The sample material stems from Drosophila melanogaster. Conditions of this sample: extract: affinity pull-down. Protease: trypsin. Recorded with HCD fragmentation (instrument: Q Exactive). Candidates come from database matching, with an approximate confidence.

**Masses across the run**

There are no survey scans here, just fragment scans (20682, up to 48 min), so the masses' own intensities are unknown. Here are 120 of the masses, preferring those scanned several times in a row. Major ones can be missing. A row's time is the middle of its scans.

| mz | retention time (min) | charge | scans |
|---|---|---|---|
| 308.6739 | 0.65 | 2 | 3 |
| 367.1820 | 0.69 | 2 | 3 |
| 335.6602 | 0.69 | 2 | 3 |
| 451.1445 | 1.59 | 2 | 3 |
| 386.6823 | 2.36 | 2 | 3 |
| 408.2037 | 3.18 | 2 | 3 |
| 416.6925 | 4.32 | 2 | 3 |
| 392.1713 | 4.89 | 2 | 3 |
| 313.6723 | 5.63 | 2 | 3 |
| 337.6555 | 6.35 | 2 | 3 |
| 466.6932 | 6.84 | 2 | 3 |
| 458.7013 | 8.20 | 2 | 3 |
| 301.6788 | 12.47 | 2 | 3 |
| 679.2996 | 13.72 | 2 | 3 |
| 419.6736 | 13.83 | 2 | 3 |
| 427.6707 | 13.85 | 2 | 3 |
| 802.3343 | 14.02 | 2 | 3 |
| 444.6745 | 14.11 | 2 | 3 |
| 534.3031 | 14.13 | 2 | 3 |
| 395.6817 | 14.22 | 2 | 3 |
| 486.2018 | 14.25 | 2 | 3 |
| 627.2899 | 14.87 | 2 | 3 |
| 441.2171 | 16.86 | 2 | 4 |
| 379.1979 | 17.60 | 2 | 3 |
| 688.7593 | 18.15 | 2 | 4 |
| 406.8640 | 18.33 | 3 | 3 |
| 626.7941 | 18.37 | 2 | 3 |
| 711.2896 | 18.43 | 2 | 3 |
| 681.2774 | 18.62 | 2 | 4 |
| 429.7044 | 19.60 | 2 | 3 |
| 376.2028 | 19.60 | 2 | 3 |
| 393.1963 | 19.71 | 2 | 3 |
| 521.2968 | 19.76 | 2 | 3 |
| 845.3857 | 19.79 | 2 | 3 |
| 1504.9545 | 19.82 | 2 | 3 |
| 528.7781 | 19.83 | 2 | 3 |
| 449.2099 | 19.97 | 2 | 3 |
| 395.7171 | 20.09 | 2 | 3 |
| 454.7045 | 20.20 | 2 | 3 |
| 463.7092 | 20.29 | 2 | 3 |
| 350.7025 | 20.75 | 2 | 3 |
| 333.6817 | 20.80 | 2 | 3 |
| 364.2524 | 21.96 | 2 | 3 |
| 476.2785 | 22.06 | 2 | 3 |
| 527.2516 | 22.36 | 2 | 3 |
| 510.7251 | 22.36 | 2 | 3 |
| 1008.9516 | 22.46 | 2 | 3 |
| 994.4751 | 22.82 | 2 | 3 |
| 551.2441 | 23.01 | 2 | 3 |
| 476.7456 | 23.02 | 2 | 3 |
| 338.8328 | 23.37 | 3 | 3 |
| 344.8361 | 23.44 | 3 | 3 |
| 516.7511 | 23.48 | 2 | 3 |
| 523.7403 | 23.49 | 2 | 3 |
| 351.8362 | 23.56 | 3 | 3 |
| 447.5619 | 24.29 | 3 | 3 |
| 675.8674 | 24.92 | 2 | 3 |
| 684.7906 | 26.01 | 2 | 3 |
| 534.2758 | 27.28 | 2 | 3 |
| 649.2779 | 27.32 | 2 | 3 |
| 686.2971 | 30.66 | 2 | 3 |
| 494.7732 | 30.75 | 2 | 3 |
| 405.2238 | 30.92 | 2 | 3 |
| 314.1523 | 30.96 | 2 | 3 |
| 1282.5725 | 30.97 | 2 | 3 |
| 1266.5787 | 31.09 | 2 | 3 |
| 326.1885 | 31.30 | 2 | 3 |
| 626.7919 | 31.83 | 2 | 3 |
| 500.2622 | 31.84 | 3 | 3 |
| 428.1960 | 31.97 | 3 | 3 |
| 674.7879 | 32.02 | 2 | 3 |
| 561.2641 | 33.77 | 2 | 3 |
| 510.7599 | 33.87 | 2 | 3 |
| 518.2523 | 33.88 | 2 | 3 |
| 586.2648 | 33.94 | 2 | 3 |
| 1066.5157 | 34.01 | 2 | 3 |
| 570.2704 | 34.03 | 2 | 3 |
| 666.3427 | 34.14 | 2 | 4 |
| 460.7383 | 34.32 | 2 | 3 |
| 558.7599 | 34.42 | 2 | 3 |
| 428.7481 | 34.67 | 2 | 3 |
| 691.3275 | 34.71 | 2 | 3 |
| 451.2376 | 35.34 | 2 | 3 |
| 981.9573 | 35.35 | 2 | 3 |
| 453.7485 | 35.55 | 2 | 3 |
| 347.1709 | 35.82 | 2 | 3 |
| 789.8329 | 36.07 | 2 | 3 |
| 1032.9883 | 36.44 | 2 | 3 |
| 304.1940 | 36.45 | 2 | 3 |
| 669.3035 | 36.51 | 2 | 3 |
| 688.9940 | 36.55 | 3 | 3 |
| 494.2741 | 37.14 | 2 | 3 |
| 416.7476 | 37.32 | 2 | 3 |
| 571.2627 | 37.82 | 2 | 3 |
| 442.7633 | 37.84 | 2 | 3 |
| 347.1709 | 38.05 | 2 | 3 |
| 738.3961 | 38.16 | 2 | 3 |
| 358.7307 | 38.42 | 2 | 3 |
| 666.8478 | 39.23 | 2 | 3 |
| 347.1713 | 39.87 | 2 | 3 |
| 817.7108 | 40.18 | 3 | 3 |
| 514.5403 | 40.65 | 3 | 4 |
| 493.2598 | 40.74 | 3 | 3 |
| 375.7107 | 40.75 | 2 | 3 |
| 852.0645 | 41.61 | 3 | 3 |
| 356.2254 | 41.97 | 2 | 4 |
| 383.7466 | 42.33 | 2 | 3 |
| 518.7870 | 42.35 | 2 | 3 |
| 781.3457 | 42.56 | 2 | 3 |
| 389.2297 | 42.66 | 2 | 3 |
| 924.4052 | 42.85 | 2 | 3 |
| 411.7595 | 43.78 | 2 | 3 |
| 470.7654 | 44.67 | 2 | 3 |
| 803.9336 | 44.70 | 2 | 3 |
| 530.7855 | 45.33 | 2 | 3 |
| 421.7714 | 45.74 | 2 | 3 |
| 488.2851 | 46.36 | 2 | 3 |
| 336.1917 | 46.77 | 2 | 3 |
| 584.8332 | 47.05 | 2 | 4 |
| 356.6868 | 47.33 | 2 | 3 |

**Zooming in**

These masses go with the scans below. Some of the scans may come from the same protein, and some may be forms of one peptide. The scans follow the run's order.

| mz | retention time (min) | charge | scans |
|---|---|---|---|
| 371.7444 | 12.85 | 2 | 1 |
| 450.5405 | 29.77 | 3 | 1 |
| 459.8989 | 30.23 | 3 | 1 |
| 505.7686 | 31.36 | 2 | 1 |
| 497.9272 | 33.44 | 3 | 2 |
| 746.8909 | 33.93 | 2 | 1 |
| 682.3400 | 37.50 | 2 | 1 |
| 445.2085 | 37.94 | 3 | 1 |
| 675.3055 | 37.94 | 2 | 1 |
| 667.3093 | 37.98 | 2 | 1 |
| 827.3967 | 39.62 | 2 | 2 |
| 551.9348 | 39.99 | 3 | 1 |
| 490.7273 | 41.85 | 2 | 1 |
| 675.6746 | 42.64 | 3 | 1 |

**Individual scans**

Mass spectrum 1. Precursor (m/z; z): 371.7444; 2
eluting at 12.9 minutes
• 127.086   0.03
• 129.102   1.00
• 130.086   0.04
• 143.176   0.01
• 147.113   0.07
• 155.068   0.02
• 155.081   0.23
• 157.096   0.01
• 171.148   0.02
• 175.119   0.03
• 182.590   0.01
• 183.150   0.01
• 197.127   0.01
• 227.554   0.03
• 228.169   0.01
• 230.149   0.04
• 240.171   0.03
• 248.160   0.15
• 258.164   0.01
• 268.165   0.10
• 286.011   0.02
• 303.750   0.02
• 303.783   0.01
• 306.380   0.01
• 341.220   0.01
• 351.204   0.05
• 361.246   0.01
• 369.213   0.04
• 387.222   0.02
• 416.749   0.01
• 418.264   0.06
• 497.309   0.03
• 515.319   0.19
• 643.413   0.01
Best candidate: VKPGITK (0.99)
Source protein: Small ribosomal subunit protein uS17 (RpS11, Q0E9B6)
Assigned peaks: 129.102 (y1-H2O+) | 130.086 (y1-NH3+) | 147.113 (y1+) | 228.169 (b2+) | 230.149 (y2-H2O+) | 248.160 (y2+) | 258.164 (y5++) | 268.165 (internal PGI) | 361.246 (y3+) | 369.213 (internal PGIT) | 418.264 (y4+) | 497.309 (y5-H2O+) | 515.319 (y5+) | 643.413 (y6+)

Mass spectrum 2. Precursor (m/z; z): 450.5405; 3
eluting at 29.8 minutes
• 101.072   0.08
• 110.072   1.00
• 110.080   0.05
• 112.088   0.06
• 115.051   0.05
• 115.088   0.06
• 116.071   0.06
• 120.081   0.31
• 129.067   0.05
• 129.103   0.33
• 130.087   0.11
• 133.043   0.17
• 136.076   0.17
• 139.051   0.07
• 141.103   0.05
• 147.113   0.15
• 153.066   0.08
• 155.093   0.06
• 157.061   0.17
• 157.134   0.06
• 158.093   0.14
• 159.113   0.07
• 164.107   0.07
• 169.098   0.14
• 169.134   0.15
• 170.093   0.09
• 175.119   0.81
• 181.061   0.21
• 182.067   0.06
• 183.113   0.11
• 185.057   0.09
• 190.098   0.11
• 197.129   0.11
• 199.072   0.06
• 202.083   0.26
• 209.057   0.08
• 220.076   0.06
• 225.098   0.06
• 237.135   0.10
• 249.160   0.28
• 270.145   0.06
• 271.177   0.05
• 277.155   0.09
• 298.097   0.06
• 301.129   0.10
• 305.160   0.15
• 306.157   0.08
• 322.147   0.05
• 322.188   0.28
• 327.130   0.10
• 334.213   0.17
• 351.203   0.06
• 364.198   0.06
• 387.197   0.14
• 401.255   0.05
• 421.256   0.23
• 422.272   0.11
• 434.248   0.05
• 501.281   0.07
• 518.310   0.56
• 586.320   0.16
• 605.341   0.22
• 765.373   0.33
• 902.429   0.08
Best candidate: NM(ox)SVHC(cam)SPVFR (0.95)
Source protein: Small ribosomal subunit protein uS17 (RpS11, Q0E9B6)
Assigned peaks: 110.072 (imm(H)) | 112.088 (imm(R-NH3)) | 120.081 (imm(F)) | 133.043 (imm(C(cam))) | 158.093 (y1-NH3+) | 169.134 (internal PV-CO) | 175.119 (y1+) | 197.129 (internal PV) | 237.135 (internal VH) | 298.097 (internal HC(cam)) | 305.160 (y2-NH3+) | 322.188 (y2+) | 421.256 (y3+) | 501.281 (y4-NH3+) | 518.310 (y4+) | 605.341 (y5+) | 765.373 (y6+) | 902.429 (y7+)

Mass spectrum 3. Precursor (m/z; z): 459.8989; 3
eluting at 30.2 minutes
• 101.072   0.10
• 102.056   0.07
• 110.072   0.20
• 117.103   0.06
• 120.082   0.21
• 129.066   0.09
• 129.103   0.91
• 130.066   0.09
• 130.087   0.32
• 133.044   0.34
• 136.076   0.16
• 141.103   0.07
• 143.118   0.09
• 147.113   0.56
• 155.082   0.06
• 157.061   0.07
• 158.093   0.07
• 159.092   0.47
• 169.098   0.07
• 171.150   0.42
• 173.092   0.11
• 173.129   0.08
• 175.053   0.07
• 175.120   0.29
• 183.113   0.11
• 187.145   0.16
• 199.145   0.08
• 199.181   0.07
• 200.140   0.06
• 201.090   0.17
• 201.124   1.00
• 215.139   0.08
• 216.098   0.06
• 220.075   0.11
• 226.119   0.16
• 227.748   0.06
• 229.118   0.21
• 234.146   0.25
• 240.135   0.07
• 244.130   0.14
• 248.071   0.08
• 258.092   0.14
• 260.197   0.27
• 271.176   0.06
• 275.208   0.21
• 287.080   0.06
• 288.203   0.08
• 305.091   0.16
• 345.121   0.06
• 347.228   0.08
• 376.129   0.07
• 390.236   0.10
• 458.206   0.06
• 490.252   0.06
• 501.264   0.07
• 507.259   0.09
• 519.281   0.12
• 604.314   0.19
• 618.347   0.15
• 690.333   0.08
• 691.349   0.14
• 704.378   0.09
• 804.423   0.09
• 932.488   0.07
Best candidate: VVC(cam)SGAWVEDKK (0.99)
Source protein: Trehalose 6-phosphate phosphatase (Tppl, Q9VM18)
Assigned peaks: 102.056 (imm(E)) | 129.103 (y1-H2O+) | 130.087 (y1-NH3+) | 133.044 (imm(C(cam))) | 147.113 (y1+) | 159.092 (imm(W)) | 171.150 (a2+) | 199.145 (b2+) | 216.098 (internal SGA) | 275.208 (y2+) | 287.080 (internal C(cam)SG-H2O) | 305.091 (internal C(cam)SG) | 376.129 (internal C(cam)SGA) | 390.236 (y3+) | 501.264 (y4-H2O+) | 519.281 (y4+) | 618.347 (y5+) | 804.423 (y6+) | 932.488 (y8+)

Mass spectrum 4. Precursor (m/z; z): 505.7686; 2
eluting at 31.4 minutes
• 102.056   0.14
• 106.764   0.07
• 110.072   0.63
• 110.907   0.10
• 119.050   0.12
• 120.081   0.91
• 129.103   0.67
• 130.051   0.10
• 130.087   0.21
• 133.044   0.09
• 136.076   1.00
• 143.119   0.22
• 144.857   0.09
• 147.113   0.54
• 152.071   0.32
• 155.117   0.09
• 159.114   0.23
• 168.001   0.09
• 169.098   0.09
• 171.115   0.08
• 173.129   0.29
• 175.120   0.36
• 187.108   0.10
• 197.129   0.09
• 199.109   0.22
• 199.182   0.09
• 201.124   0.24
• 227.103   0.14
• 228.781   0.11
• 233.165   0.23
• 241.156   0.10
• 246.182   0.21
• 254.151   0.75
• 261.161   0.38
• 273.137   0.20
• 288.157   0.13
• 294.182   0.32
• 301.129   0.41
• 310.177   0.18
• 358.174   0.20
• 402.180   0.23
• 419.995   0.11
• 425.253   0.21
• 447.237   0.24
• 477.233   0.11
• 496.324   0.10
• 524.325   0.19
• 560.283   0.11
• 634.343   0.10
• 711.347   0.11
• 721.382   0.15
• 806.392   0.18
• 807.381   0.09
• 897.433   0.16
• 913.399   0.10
Best candidate: ISVTYHYK (0.98)
Source protein: Trehalose 6-phosphate phosphatase (Tppl, Q9VM18)
Assigned peaks: 110.072 (imm(H)) | 129.103 (y1-H2O+) | 130.087 (y1-NH3+) | 136.076 (imm(Y)) | 147.113 (y1+) | 173.129 (a2+) | 201.124 (b2+) | 288.157 (internal SVT) | 310.177 (y2+) | 402.180 (internal TYH) | 447.237 (y3+) | 711.347 (y5+)

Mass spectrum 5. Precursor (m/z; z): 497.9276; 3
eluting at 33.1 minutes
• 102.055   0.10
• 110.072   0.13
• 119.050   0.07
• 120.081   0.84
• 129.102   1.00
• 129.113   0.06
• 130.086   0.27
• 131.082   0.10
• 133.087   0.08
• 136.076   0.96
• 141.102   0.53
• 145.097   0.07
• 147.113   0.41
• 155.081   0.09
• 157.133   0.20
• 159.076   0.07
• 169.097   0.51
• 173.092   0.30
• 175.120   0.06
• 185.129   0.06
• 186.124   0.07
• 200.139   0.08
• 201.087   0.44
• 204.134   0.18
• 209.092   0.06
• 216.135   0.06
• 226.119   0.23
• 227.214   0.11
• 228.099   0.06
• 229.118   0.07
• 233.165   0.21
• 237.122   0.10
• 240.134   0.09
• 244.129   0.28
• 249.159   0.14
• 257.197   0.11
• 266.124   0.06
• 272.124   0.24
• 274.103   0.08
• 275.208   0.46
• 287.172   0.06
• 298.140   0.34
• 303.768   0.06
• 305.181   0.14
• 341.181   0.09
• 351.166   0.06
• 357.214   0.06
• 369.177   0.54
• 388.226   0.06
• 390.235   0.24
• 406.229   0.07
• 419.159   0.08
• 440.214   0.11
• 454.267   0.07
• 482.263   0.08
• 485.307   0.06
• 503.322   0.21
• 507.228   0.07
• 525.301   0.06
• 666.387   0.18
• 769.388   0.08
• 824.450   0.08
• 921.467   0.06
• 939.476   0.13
Best candidate: APAEAIDGTYIDKK (0.99)
Source protein: a variant or close relative of Small ribosomal subunit protein uS17 (RpS11, Q0E9B6)
Assigned peaks: 102.055 (imm(E)) | 129.102 (y1-H2O+) | 130.086 (y1-NH3+) | 131.082 (internal GT-CO) | 136.076 (imm(Y)) | 141.102 (a2+) | 147.113 (y1+) | 157.133 (internal AI-CO) | 159.076 (internal GT) | 169.097 (b2+) | 173.092 (internal AE-CO) | 185.129 (internal AI) | 201.087 (internal AE) | 216.135 (internal DK-CO) | 229.118 (internal ID) | 240.134 (b3+) | 244.129 (internal DK) | 257.197 (y2-H2O+) | 272.124 (internal AEA) | 274.103 (internal DGT) | 275.208 (y2+) | 298.140 (internal PAE) | 341.181 (a4+) | 351.166 (b4-H2O+) | 357.214 (internal IDK) | 369.177 (b4+) | 390.235 (y3+) | 440.214 (b5+) | 482.263 (internal PAEAI) | 485.307 (y4-H2O+) | 503.322 (y4+) | 666.387 (y5+) | 824.450 (y7+) | 921.467 (y8-H2O+) | 939.476 (y8+)

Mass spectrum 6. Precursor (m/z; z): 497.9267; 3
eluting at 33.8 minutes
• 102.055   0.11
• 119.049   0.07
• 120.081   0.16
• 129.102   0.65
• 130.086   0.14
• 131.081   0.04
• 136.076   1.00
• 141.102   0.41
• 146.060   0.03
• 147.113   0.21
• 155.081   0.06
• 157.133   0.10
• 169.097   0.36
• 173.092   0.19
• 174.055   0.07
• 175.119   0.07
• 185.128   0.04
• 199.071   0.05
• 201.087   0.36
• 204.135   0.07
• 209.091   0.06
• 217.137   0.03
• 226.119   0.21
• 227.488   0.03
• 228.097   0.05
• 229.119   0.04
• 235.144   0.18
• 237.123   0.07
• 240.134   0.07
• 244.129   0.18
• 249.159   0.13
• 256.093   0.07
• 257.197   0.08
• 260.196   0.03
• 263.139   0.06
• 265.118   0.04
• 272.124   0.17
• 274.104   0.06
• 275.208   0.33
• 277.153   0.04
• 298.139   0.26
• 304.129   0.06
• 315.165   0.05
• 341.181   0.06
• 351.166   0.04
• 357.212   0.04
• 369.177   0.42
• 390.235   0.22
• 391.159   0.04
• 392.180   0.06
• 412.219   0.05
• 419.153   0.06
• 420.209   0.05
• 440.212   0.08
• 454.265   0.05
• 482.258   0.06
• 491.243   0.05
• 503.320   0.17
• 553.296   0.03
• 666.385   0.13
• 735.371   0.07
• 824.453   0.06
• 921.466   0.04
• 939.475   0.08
The same precursor as scan 5. Recurring here: that scan's b5+, y1+, y2+, y3+, y4+, y5+, y7+ and y8+.
Best candidate: APAEAIDGTYIDKK (0.99)
Source protein: a variant or close relative of Small ribosomal subunit protein uS17 (RpS11, Q0E9B6)
Assigned peaks: 102.055 (imm(E)) | 129.102 (y1-H2O+) | 130.086 (y1-NH3+) | 136.076 (imm(Y)) | 141.102 (a2+) | 147.113 (y1+) | 157.133 (internal AI-CO) | 169.097 (b2+) | 173.092 (internal AE-CO) | 185.128 (internal AI) | 201.087 (internal AE) | 229.119 (internal ID) | 237.123 (internal TY-CO) | 240.134 (b3+) | 244.129 (internal DK) | 249.159 (internal YI-CO) | 256.093 (internal DGT-H2O) | 257.197 (y2-H2O+) | 265.118 (internal TY) | 272.124 (internal AEA) | 274.104 (internal DGT) | 275.208 (y2+) | 277.153 (internal YI) | 298.139 (internal PAE) | 341.181 (a4+) | 351.166 (b4-H2O+) | 357.212 (internal IDK) | 369.177 (b4+) | 390.235 (y3+) | 392.180 (internal YID) | 412.219 (a5+) | 440.212 (b5+) | 482.258 (internal PAEAI) | 503.320 (y4+) | 553.296 (b6+) | 666.385 (y5+) | 824.453 (y7+) | 921.466 (y8-H2O+) | 939.475 (y8+)

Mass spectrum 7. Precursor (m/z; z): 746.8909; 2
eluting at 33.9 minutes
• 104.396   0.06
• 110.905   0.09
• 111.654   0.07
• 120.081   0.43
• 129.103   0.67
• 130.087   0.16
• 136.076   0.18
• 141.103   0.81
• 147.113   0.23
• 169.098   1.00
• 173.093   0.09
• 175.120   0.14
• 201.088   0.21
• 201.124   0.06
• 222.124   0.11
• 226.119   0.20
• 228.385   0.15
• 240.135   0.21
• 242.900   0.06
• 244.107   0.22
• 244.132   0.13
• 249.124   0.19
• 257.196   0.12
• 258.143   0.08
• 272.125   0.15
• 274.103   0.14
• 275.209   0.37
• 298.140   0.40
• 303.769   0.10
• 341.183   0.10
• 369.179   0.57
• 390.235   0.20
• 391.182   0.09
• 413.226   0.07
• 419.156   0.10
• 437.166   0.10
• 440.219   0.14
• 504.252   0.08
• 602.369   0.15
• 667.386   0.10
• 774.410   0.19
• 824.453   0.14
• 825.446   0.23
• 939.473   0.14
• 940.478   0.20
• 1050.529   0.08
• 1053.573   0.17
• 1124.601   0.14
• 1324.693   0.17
Best candidate: APAEAIDGTYIDKK selected as M+1 (0.99)
Source protein: a variant or close relative of Small ribosomal subunit protein uS17 (RpS11, Q0E9B6)
Assigned peaks: 129.103 (y1-H2O+) | 130.087 (y1-NH3+) | 136.076 (imm(Y)) | 141.103 (a2+) | 147.113 (y1+) | 169.098 (b2+) | 173.093 (internal AE-CO) | 201.088 (internal AE) | 222.124 (b3-H2O+) | 240.135 (b3+) | 244.132 (internal DK) | 257.196 (y2-H2O+) | 272.125 (internal AEA) | 274.103 (internal DGT) | 275.209 (y2+) | 298.140 (internal PAE) | 341.183 (a4+) | 369.179 (b4+) | 390.235 (y3+) | 437.166 (internal DGTY) | 440.219 (b5+) | 824.453 (y7+) | 939.473 (y8+) | 940.478 (y8+ isotope)

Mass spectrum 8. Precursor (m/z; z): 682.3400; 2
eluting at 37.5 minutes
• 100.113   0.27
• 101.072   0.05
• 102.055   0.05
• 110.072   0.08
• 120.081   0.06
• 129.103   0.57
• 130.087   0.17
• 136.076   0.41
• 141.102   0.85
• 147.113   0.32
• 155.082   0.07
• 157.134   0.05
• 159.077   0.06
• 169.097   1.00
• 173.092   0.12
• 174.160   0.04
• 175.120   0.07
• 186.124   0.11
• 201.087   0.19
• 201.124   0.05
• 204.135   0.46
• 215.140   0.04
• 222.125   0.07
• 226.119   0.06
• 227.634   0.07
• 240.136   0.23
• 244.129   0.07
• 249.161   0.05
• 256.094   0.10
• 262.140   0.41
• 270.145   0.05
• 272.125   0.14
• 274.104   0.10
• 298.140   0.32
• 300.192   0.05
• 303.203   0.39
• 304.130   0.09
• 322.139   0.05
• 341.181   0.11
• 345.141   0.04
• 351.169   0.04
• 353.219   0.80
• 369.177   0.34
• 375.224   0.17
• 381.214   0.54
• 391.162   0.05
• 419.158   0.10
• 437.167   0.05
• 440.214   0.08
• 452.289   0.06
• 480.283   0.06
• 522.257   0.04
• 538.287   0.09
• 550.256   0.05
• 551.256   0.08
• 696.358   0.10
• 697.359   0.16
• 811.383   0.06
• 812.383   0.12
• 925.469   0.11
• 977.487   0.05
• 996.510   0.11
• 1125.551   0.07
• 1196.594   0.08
Against scan 6, the neutral mass is about 128.09 Da lighter. The peaks in common include that scan's b2+, b3+, b4+, b5+ and y1+. Moved by the same mass: that scan's y3+ to 262.140 (y2+ here), y4+ to 375.224 (y3+ here), y5+ to 538.287 (y4+ here), y7+ to 696.358 (y6+ here), y8+ to 811.383 (y7+ here).
Best candidate: APAEAIDGTYIDK (0.99)
Source protein: a variant or close relative of Small ribosomal subunit protein uS17 (RpS11, Q0E9B6)
Assigned peaks: 102.055 (imm(E)) | 129.103 (y1-H2O+) | 130.087 (y1-NH3+) | 136.076 (imm(Y)) | 141.102 (a2+) | 147.113 (y1+) | 159.077 (internal GT) | 169.097 (b2+) | 173.092 (internal AE-CO) | 201.087 (internal AE) | 222.125 (b3-H2O+) | 240.136 (b3+) | 244.129 (y2-H2O+) | 256.094 (internal DGT-H2O) | 262.140 (y2+) | 272.125 (internal AEA) | 274.104 (internal DGT) | 298.140 (internal PAE) | 304.130 (internal GTY-H2O) | 322.139 (internal GTY) | 341.181 (a4+) | 351.169 (b4-H2O+) | 369.177 (b4+) | 375.224 (y3+) | 437.167 (internal DGTY) | 440.214 (b5+) | 538.287 (y4+) | 696.358 (y6+) | 811.383 (y7+) | 977.487 (y9-H2O+)

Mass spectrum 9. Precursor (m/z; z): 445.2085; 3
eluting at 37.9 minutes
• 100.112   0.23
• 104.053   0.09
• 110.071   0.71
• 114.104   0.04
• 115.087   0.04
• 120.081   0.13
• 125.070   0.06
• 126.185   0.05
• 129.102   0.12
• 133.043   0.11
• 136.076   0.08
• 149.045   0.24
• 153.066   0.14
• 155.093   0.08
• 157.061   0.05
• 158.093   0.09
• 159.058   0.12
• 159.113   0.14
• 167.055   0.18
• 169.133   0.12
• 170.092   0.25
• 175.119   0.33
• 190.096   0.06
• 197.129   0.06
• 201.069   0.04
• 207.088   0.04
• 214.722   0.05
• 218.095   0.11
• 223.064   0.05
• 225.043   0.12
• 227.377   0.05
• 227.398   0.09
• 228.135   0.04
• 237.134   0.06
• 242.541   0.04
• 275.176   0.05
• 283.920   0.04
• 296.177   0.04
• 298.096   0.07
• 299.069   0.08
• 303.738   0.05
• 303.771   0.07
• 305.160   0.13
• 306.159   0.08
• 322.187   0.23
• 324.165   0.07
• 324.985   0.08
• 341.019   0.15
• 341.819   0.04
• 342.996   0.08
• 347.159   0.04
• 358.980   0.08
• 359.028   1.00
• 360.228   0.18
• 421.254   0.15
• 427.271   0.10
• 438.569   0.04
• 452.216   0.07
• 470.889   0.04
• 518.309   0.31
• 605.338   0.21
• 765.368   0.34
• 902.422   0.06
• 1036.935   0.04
Relative to scan 2, this peptide measures about 16.00 Da lighter. The peaks in common include that scan's y1+, y2+, y3+, y4+, y5+, y6+ and y7+.
Best candidate: NMSVHC(cam)SPVFR (0.99)
Source protein: Small ribosomal subunit protein uS17 (RpS11, Q0E9B6)
Assigned peaks: 104.053 (imm(M)) | 110.071 (imm(H)) | 120.081 (imm(F)) | 133.043 (imm(C(cam))) | 158.093 (y1-NH3+) | 175.119 (y1+) | 218.095 (a2+) | 305.160 (y2-NH3+) | 322.187 (y2+) | 324.165 (internal SVH) | 421.254 (y3+) | 518.309 (y4+) | 605.338 (y5+) | 765.368 (y6+) | 902.422 (y7+)

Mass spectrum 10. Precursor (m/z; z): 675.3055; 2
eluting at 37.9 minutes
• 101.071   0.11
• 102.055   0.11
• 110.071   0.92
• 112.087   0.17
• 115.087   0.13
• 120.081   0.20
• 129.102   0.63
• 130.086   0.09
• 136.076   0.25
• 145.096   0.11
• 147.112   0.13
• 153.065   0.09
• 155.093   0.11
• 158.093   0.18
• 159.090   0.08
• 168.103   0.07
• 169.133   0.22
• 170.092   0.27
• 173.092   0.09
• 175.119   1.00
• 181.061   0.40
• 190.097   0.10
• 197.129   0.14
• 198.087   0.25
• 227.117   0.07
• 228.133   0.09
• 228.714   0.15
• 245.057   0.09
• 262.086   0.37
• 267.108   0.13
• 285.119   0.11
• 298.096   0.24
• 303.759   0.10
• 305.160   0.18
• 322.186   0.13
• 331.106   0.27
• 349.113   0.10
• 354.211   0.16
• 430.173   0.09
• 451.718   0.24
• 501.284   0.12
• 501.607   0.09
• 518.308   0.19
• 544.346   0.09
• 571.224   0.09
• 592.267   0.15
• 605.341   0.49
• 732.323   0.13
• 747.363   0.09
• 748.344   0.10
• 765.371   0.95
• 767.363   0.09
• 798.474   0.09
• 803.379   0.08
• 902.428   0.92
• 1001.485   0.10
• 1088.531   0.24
Same neutral mass as scan 2, at another charge, but 8 min later. Recurring here: that scan's y1+, y2+, y4+, y5+, y6+ and y7+.
Best candidate: NM(ox)SVHC(cam)SPVFR (0.99)
Source protein: Small ribosomal subunit protein uS17 (RpS11, Q0E9B6)
Assigned peaks: 110.071 (imm(H)) | 112.087 (imm(R-NH3)) | 120.081 (imm(F)) | 158.093 (y1-NH3+) | 169.133 (internal PV-CO) | 175.119 (y1+) | 197.129 (internal PV) | 198.087 (b2-CH4SO+) | 245.057 (b2-NH3+) | 262.086 (b2+) | 285.119 (b3-CH4SO+) | 298.096 (internal HC(cam)) | 305.160 (y2-NH3+) | 322.186 (y2+) | 331.106 (b3-H2O+) | 349.113 (b3+) | 430.173 (b4-H2O+) | 451.718 (y7++) | 501.284 (y4-NH3+) | 518.308 (y4+) | 605.341 (y5+) | 747.363 (y6-H2O+) | 748.344 (y6-NH3+) | 765.371 (y6+) | 902.428 (y7+) | 1088.531 (y9+)

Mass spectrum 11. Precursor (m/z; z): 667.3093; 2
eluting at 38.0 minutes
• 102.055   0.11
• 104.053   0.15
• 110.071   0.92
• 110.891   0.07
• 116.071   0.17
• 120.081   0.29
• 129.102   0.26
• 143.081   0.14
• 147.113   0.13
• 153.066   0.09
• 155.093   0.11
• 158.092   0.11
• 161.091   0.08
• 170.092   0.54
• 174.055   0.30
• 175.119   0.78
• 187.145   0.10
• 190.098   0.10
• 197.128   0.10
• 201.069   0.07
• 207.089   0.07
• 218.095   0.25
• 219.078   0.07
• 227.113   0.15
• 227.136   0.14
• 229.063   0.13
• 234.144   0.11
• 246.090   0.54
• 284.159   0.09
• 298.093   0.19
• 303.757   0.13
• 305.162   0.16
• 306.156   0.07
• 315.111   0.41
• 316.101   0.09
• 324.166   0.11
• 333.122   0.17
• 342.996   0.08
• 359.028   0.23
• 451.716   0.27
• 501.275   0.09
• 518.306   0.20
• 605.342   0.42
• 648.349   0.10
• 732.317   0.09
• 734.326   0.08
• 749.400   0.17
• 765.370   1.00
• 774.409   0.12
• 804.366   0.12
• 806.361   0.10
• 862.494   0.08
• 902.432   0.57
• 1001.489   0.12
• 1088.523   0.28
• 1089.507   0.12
Same neutral mass as scan 9, in a different charge state and at about the same time. Recurring here: scan 9's y1+, y4+, y5+, y6+ and y7+.
Best candidate: NMSVHC(cam)SPVFR (0.99)
Source protein: Small ribosomal subunit protein uS17 (RpS11, Q0E9B6)
Assigned peaks: 104.053 (imm(M)) | 110.071 (imm(H)) | 120.081 (imm(F)) | 158.092 (y1-NH3+) | 175.119 (y1+) | 197.128 (internal PV) | 201.069 (internal MS-H2O) | 218.095 (a2+) | 219.078 (internal MS) | 229.063 (b2-NH3+) | 246.090 (b2+) | 284.159 (internal SPV) | 305.162 (y2-NH3+) | 306.156 (internal SVH-H2O) | 315.111 (b3-H2O+) | 316.101 (b3-NH3+) | 324.166 (internal SVH) | 333.122 (b3+) | 451.716 (y7++) | 501.275 (y4-NH3+) | 518.306 (y4+) | 605.342 (y5+) | 765.370 (y6+) | 902.432 (y7+) | 1001.489 (y8+) | 1088.523 (y9+)

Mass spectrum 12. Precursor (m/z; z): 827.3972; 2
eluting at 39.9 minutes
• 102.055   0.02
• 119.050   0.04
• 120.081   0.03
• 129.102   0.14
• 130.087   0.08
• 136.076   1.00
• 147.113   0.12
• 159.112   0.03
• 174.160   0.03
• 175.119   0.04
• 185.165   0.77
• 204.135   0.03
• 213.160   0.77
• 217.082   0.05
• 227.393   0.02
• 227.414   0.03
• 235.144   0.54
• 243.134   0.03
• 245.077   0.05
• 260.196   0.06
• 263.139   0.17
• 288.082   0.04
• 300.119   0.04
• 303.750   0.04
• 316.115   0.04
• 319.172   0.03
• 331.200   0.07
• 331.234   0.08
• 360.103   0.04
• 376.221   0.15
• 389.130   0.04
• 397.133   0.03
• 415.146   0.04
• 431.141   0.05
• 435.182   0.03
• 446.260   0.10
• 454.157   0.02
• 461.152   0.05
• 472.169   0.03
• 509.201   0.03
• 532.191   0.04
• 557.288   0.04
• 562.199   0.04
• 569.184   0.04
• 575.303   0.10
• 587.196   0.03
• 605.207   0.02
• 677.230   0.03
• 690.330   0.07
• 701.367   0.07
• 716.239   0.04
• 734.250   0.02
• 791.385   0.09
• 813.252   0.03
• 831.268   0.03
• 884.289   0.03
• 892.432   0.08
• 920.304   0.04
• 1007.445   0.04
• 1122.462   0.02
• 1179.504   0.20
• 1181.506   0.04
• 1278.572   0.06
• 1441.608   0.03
Best candidate: IVYVGDDTTDEDAIK (0.99)
Source protein: Trehalose 6-phosphate phosphatase (Tppl, Q9VM18)
Assigned peaks: 102.055 (imm(E)) | 129.102 (y1-H2O+) | 130.087 (y1-NH3+) | 136.076 (imm(Y)) | 147.113 (y1+) | 185.165 (a2+) | 213.160 (b2+) | 217.082 (internal DT) | 235.144 (internal VY-CO) | 245.077 (internal DE) | 260.196 (y2+) | 263.139 (internal VY) | 288.082 (internal GDD) | 316.115 (internal EDA) | 331.234 (y3+) | 360.103 (internal DED) | 376.221 (b3+) | 389.130 (internal GDDT) | 431.141 (internal DEDA) | 446.260 (y4+) | 461.152 (internal TDED) | 557.288 (y5-H2O+) | 575.303 (y5+) | 690.330 (y6+) | 791.385 (y7+) | 892.432 (y8+) | 1007.445 (y9+) | 1122.462 (y10+) | 1179.504 (y11+) | 1278.572 (y12+) | 1441.608 (y13+)

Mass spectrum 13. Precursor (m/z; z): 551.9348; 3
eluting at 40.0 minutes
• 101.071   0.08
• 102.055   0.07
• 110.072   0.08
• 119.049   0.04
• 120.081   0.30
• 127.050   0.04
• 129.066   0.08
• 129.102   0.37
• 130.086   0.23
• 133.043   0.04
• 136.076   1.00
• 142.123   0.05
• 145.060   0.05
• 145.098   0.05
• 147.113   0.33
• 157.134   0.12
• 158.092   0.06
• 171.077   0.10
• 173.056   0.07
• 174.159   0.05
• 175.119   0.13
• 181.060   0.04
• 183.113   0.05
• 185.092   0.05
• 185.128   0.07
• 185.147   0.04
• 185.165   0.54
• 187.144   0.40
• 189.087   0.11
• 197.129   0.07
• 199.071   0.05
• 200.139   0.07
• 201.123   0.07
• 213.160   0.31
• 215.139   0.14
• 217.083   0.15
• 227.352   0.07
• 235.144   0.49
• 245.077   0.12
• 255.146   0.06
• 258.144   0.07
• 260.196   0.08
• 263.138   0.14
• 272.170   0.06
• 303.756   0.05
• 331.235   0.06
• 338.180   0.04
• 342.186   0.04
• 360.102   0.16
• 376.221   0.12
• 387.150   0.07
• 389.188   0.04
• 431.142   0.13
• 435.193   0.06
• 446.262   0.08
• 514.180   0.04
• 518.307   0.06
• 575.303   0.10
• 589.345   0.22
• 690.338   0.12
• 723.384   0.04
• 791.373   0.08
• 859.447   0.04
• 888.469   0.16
The same neutral mass as scan 12, at another charge and at about the same time. Shared peaks include that scan's b3+, y1+, y2+, y3+, y4+, y5+, y6+ and y7+.
Best candidate: IVYVGDDTTDEDAIK (0.99)
Source protein: Trehalose 6-phosphate phosphatase (Tppl, Q9VM18)
Assigned peaks: 102.055 (imm(E)) | 129.102 (y1-H2O+) | 130.086 (y1-NH3+) | 136.076 (imm(Y)) | 147.113 (y1+) | 185.165 (a2+) | 213.160 (b2+) | 260.196 (y2+) | 331.235 (y3+) | 360.102 (internal DED) | 376.221 (b3+) | 387.150 (internal VGDD) | 431.142 (internal DEDA) | 446.262 (y4+) | 575.303 (y5+) | 690.338 (y6+) | 791.373 (y7+)

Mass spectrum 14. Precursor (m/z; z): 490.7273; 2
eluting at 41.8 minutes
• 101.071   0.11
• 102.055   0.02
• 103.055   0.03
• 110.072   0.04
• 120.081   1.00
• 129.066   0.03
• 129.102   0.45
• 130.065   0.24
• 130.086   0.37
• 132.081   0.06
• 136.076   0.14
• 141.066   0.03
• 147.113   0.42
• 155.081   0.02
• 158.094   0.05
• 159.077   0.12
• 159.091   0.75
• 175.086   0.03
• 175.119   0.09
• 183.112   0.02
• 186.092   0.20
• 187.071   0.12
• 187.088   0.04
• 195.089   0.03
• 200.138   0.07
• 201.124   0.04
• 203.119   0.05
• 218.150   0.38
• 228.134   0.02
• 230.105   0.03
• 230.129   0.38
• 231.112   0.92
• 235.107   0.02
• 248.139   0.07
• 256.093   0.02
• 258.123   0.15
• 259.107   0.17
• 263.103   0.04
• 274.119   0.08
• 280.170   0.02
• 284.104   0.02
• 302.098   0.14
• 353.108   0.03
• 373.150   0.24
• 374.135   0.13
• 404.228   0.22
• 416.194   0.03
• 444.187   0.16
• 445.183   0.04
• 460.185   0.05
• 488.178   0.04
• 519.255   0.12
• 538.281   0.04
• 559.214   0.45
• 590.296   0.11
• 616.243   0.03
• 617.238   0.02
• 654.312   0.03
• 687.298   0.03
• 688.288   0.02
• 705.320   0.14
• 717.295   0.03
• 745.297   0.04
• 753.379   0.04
Best candidate: QFDADWAK (0.99)
Source protein: Trehalose 6-phosphate phosphatase (Tppl, Q9VM18)
Assigned peaks: 101.071 (a1+) | 120.081 (imm(F)) | 129.102 (y1-H2O+) | 130.086 (y1-NH3+) | 147.113 (y1+) | 159.077 (internal DA-CO) | 159.091 (imm(W)) | 187.071 (internal DA) | 200.138 (y2-H2O+) | 201.124 (y2-NH3+) | 218.150 (y2+) | 235.107 (internal FD-CO) | 248.139 (a2+) | 258.123 (b2-H2O+) | 259.107 (b2-NH3+) | 263.103 (internal FD) | 302.098 (internal DAD) | 373.150 (b3-H2O+) | 374.135 (b3-NH3+) | 404.228 (y3+) | 444.187 (b4-H2O+) | 488.178 (internal DADW) | 519.255 (y4+) | 559.214 (b5-H2O+) | 590.296 (y5+) | 688.288 (y6-NH3+) | 705.320 (y6+) | 745.297 (b6-H2O+)

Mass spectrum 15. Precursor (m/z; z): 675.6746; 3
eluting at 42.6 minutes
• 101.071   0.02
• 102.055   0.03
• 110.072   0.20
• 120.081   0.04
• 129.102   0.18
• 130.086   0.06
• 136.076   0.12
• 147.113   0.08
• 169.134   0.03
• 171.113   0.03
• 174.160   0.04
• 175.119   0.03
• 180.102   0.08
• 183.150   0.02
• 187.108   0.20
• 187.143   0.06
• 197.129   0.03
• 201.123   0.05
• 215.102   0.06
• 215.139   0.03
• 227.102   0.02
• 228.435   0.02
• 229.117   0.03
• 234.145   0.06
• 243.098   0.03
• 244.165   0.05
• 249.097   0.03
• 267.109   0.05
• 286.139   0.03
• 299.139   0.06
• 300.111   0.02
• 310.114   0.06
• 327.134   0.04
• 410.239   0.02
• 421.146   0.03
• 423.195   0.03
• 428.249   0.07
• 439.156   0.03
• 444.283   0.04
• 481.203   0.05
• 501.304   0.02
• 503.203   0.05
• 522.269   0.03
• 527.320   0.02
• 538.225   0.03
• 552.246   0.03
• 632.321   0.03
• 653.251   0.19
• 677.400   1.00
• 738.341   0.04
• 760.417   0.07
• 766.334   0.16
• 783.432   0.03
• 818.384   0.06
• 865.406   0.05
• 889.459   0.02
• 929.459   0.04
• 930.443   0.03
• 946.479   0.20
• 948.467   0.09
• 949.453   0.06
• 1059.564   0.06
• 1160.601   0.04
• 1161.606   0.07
Best candidate: DVEHGDIVTIGEC(cam)RPLSK (0.99)
Source protein: Small ribosomal subunit protein uS17 (RpS11, Q0E9B6)
Assigned peaks: 102.055 (imm(E)) | 110.072 (imm(H)) | 129.102 (y1-H2O+) | 130.086 (y1-NH3+) | 147.113 (y1+) | 187.108 (a2+) | 215.102 (b2+) | 234.145 (y2+) | 286.139 (internal GDI) | 310.114 (internal HGD) | 327.134 (b6++) | 439.156 (internal EHGD) | 444.283 (y4+) | 481.203 (b4+) | 503.203 (internal GEC(cam)R) | 538.225 (b5+) | 653.251 (b6+) | 738.341 (a7+) | 760.417 (y6+) | 766.334 (b7+) | 865.406 (b8+) | 889.459 (y7+) | 929.459 (y8-NH3+) | 946.479 (y8+) | 1059.564 (y9+) | 1160.601 (y10+)

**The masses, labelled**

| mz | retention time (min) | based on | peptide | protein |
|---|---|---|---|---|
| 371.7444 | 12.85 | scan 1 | VKPGITK | RpS11 |
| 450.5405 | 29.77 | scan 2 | NM(ox)SVHC(cam)SPVFR | RpS11 |
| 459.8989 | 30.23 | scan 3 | VVC(cam)SGAWVEDKK | Tppl |
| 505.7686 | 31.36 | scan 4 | ISVTYHYK | Tppl |
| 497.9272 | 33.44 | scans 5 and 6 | APAEAIDGTYIDKK | a variant or close relative of RpS11 |
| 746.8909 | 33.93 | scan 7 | APAEAIDGTYIDKK selected as M+1 | a variant or close relative of RpS11 |
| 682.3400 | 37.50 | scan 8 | APAEAIDGTYIDK | a variant or close relative of RpS11 |
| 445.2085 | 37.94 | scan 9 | NMSVHC(cam)SPVFR | RpS11 |
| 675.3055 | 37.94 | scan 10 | NM(ox)SVHC(cam)SPVFR | RpS11 |
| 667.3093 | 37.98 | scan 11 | NMSVHC(cam)SPVFR | RpS11 |
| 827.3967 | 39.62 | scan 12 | IVYVGDDTTDEDAIK | Tppl |
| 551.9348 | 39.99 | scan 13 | IVYVGDDTTDEDAIK | Tppl |
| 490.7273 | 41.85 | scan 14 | QFDADWAK | Tppl |
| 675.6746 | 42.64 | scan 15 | DVEHGDIVTIGEC(cam)RPLSK | RpS11 |

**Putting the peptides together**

- Scans 1, 2, 5, 6, 7, 8, 9, 10, 11 and 15: 5 peptides of Small ribosomal subunit protein uS17 (RpS11, Q0E9B6) or of its close relatives.
- Scans 3, 4, 12, 13 and 14: 4 peptides of Trehalose 6-phosphate phosphatase (Tppl, Q9VM18). These scans cover residues 131-150, 203-210 and 214-228 of its 276 residues.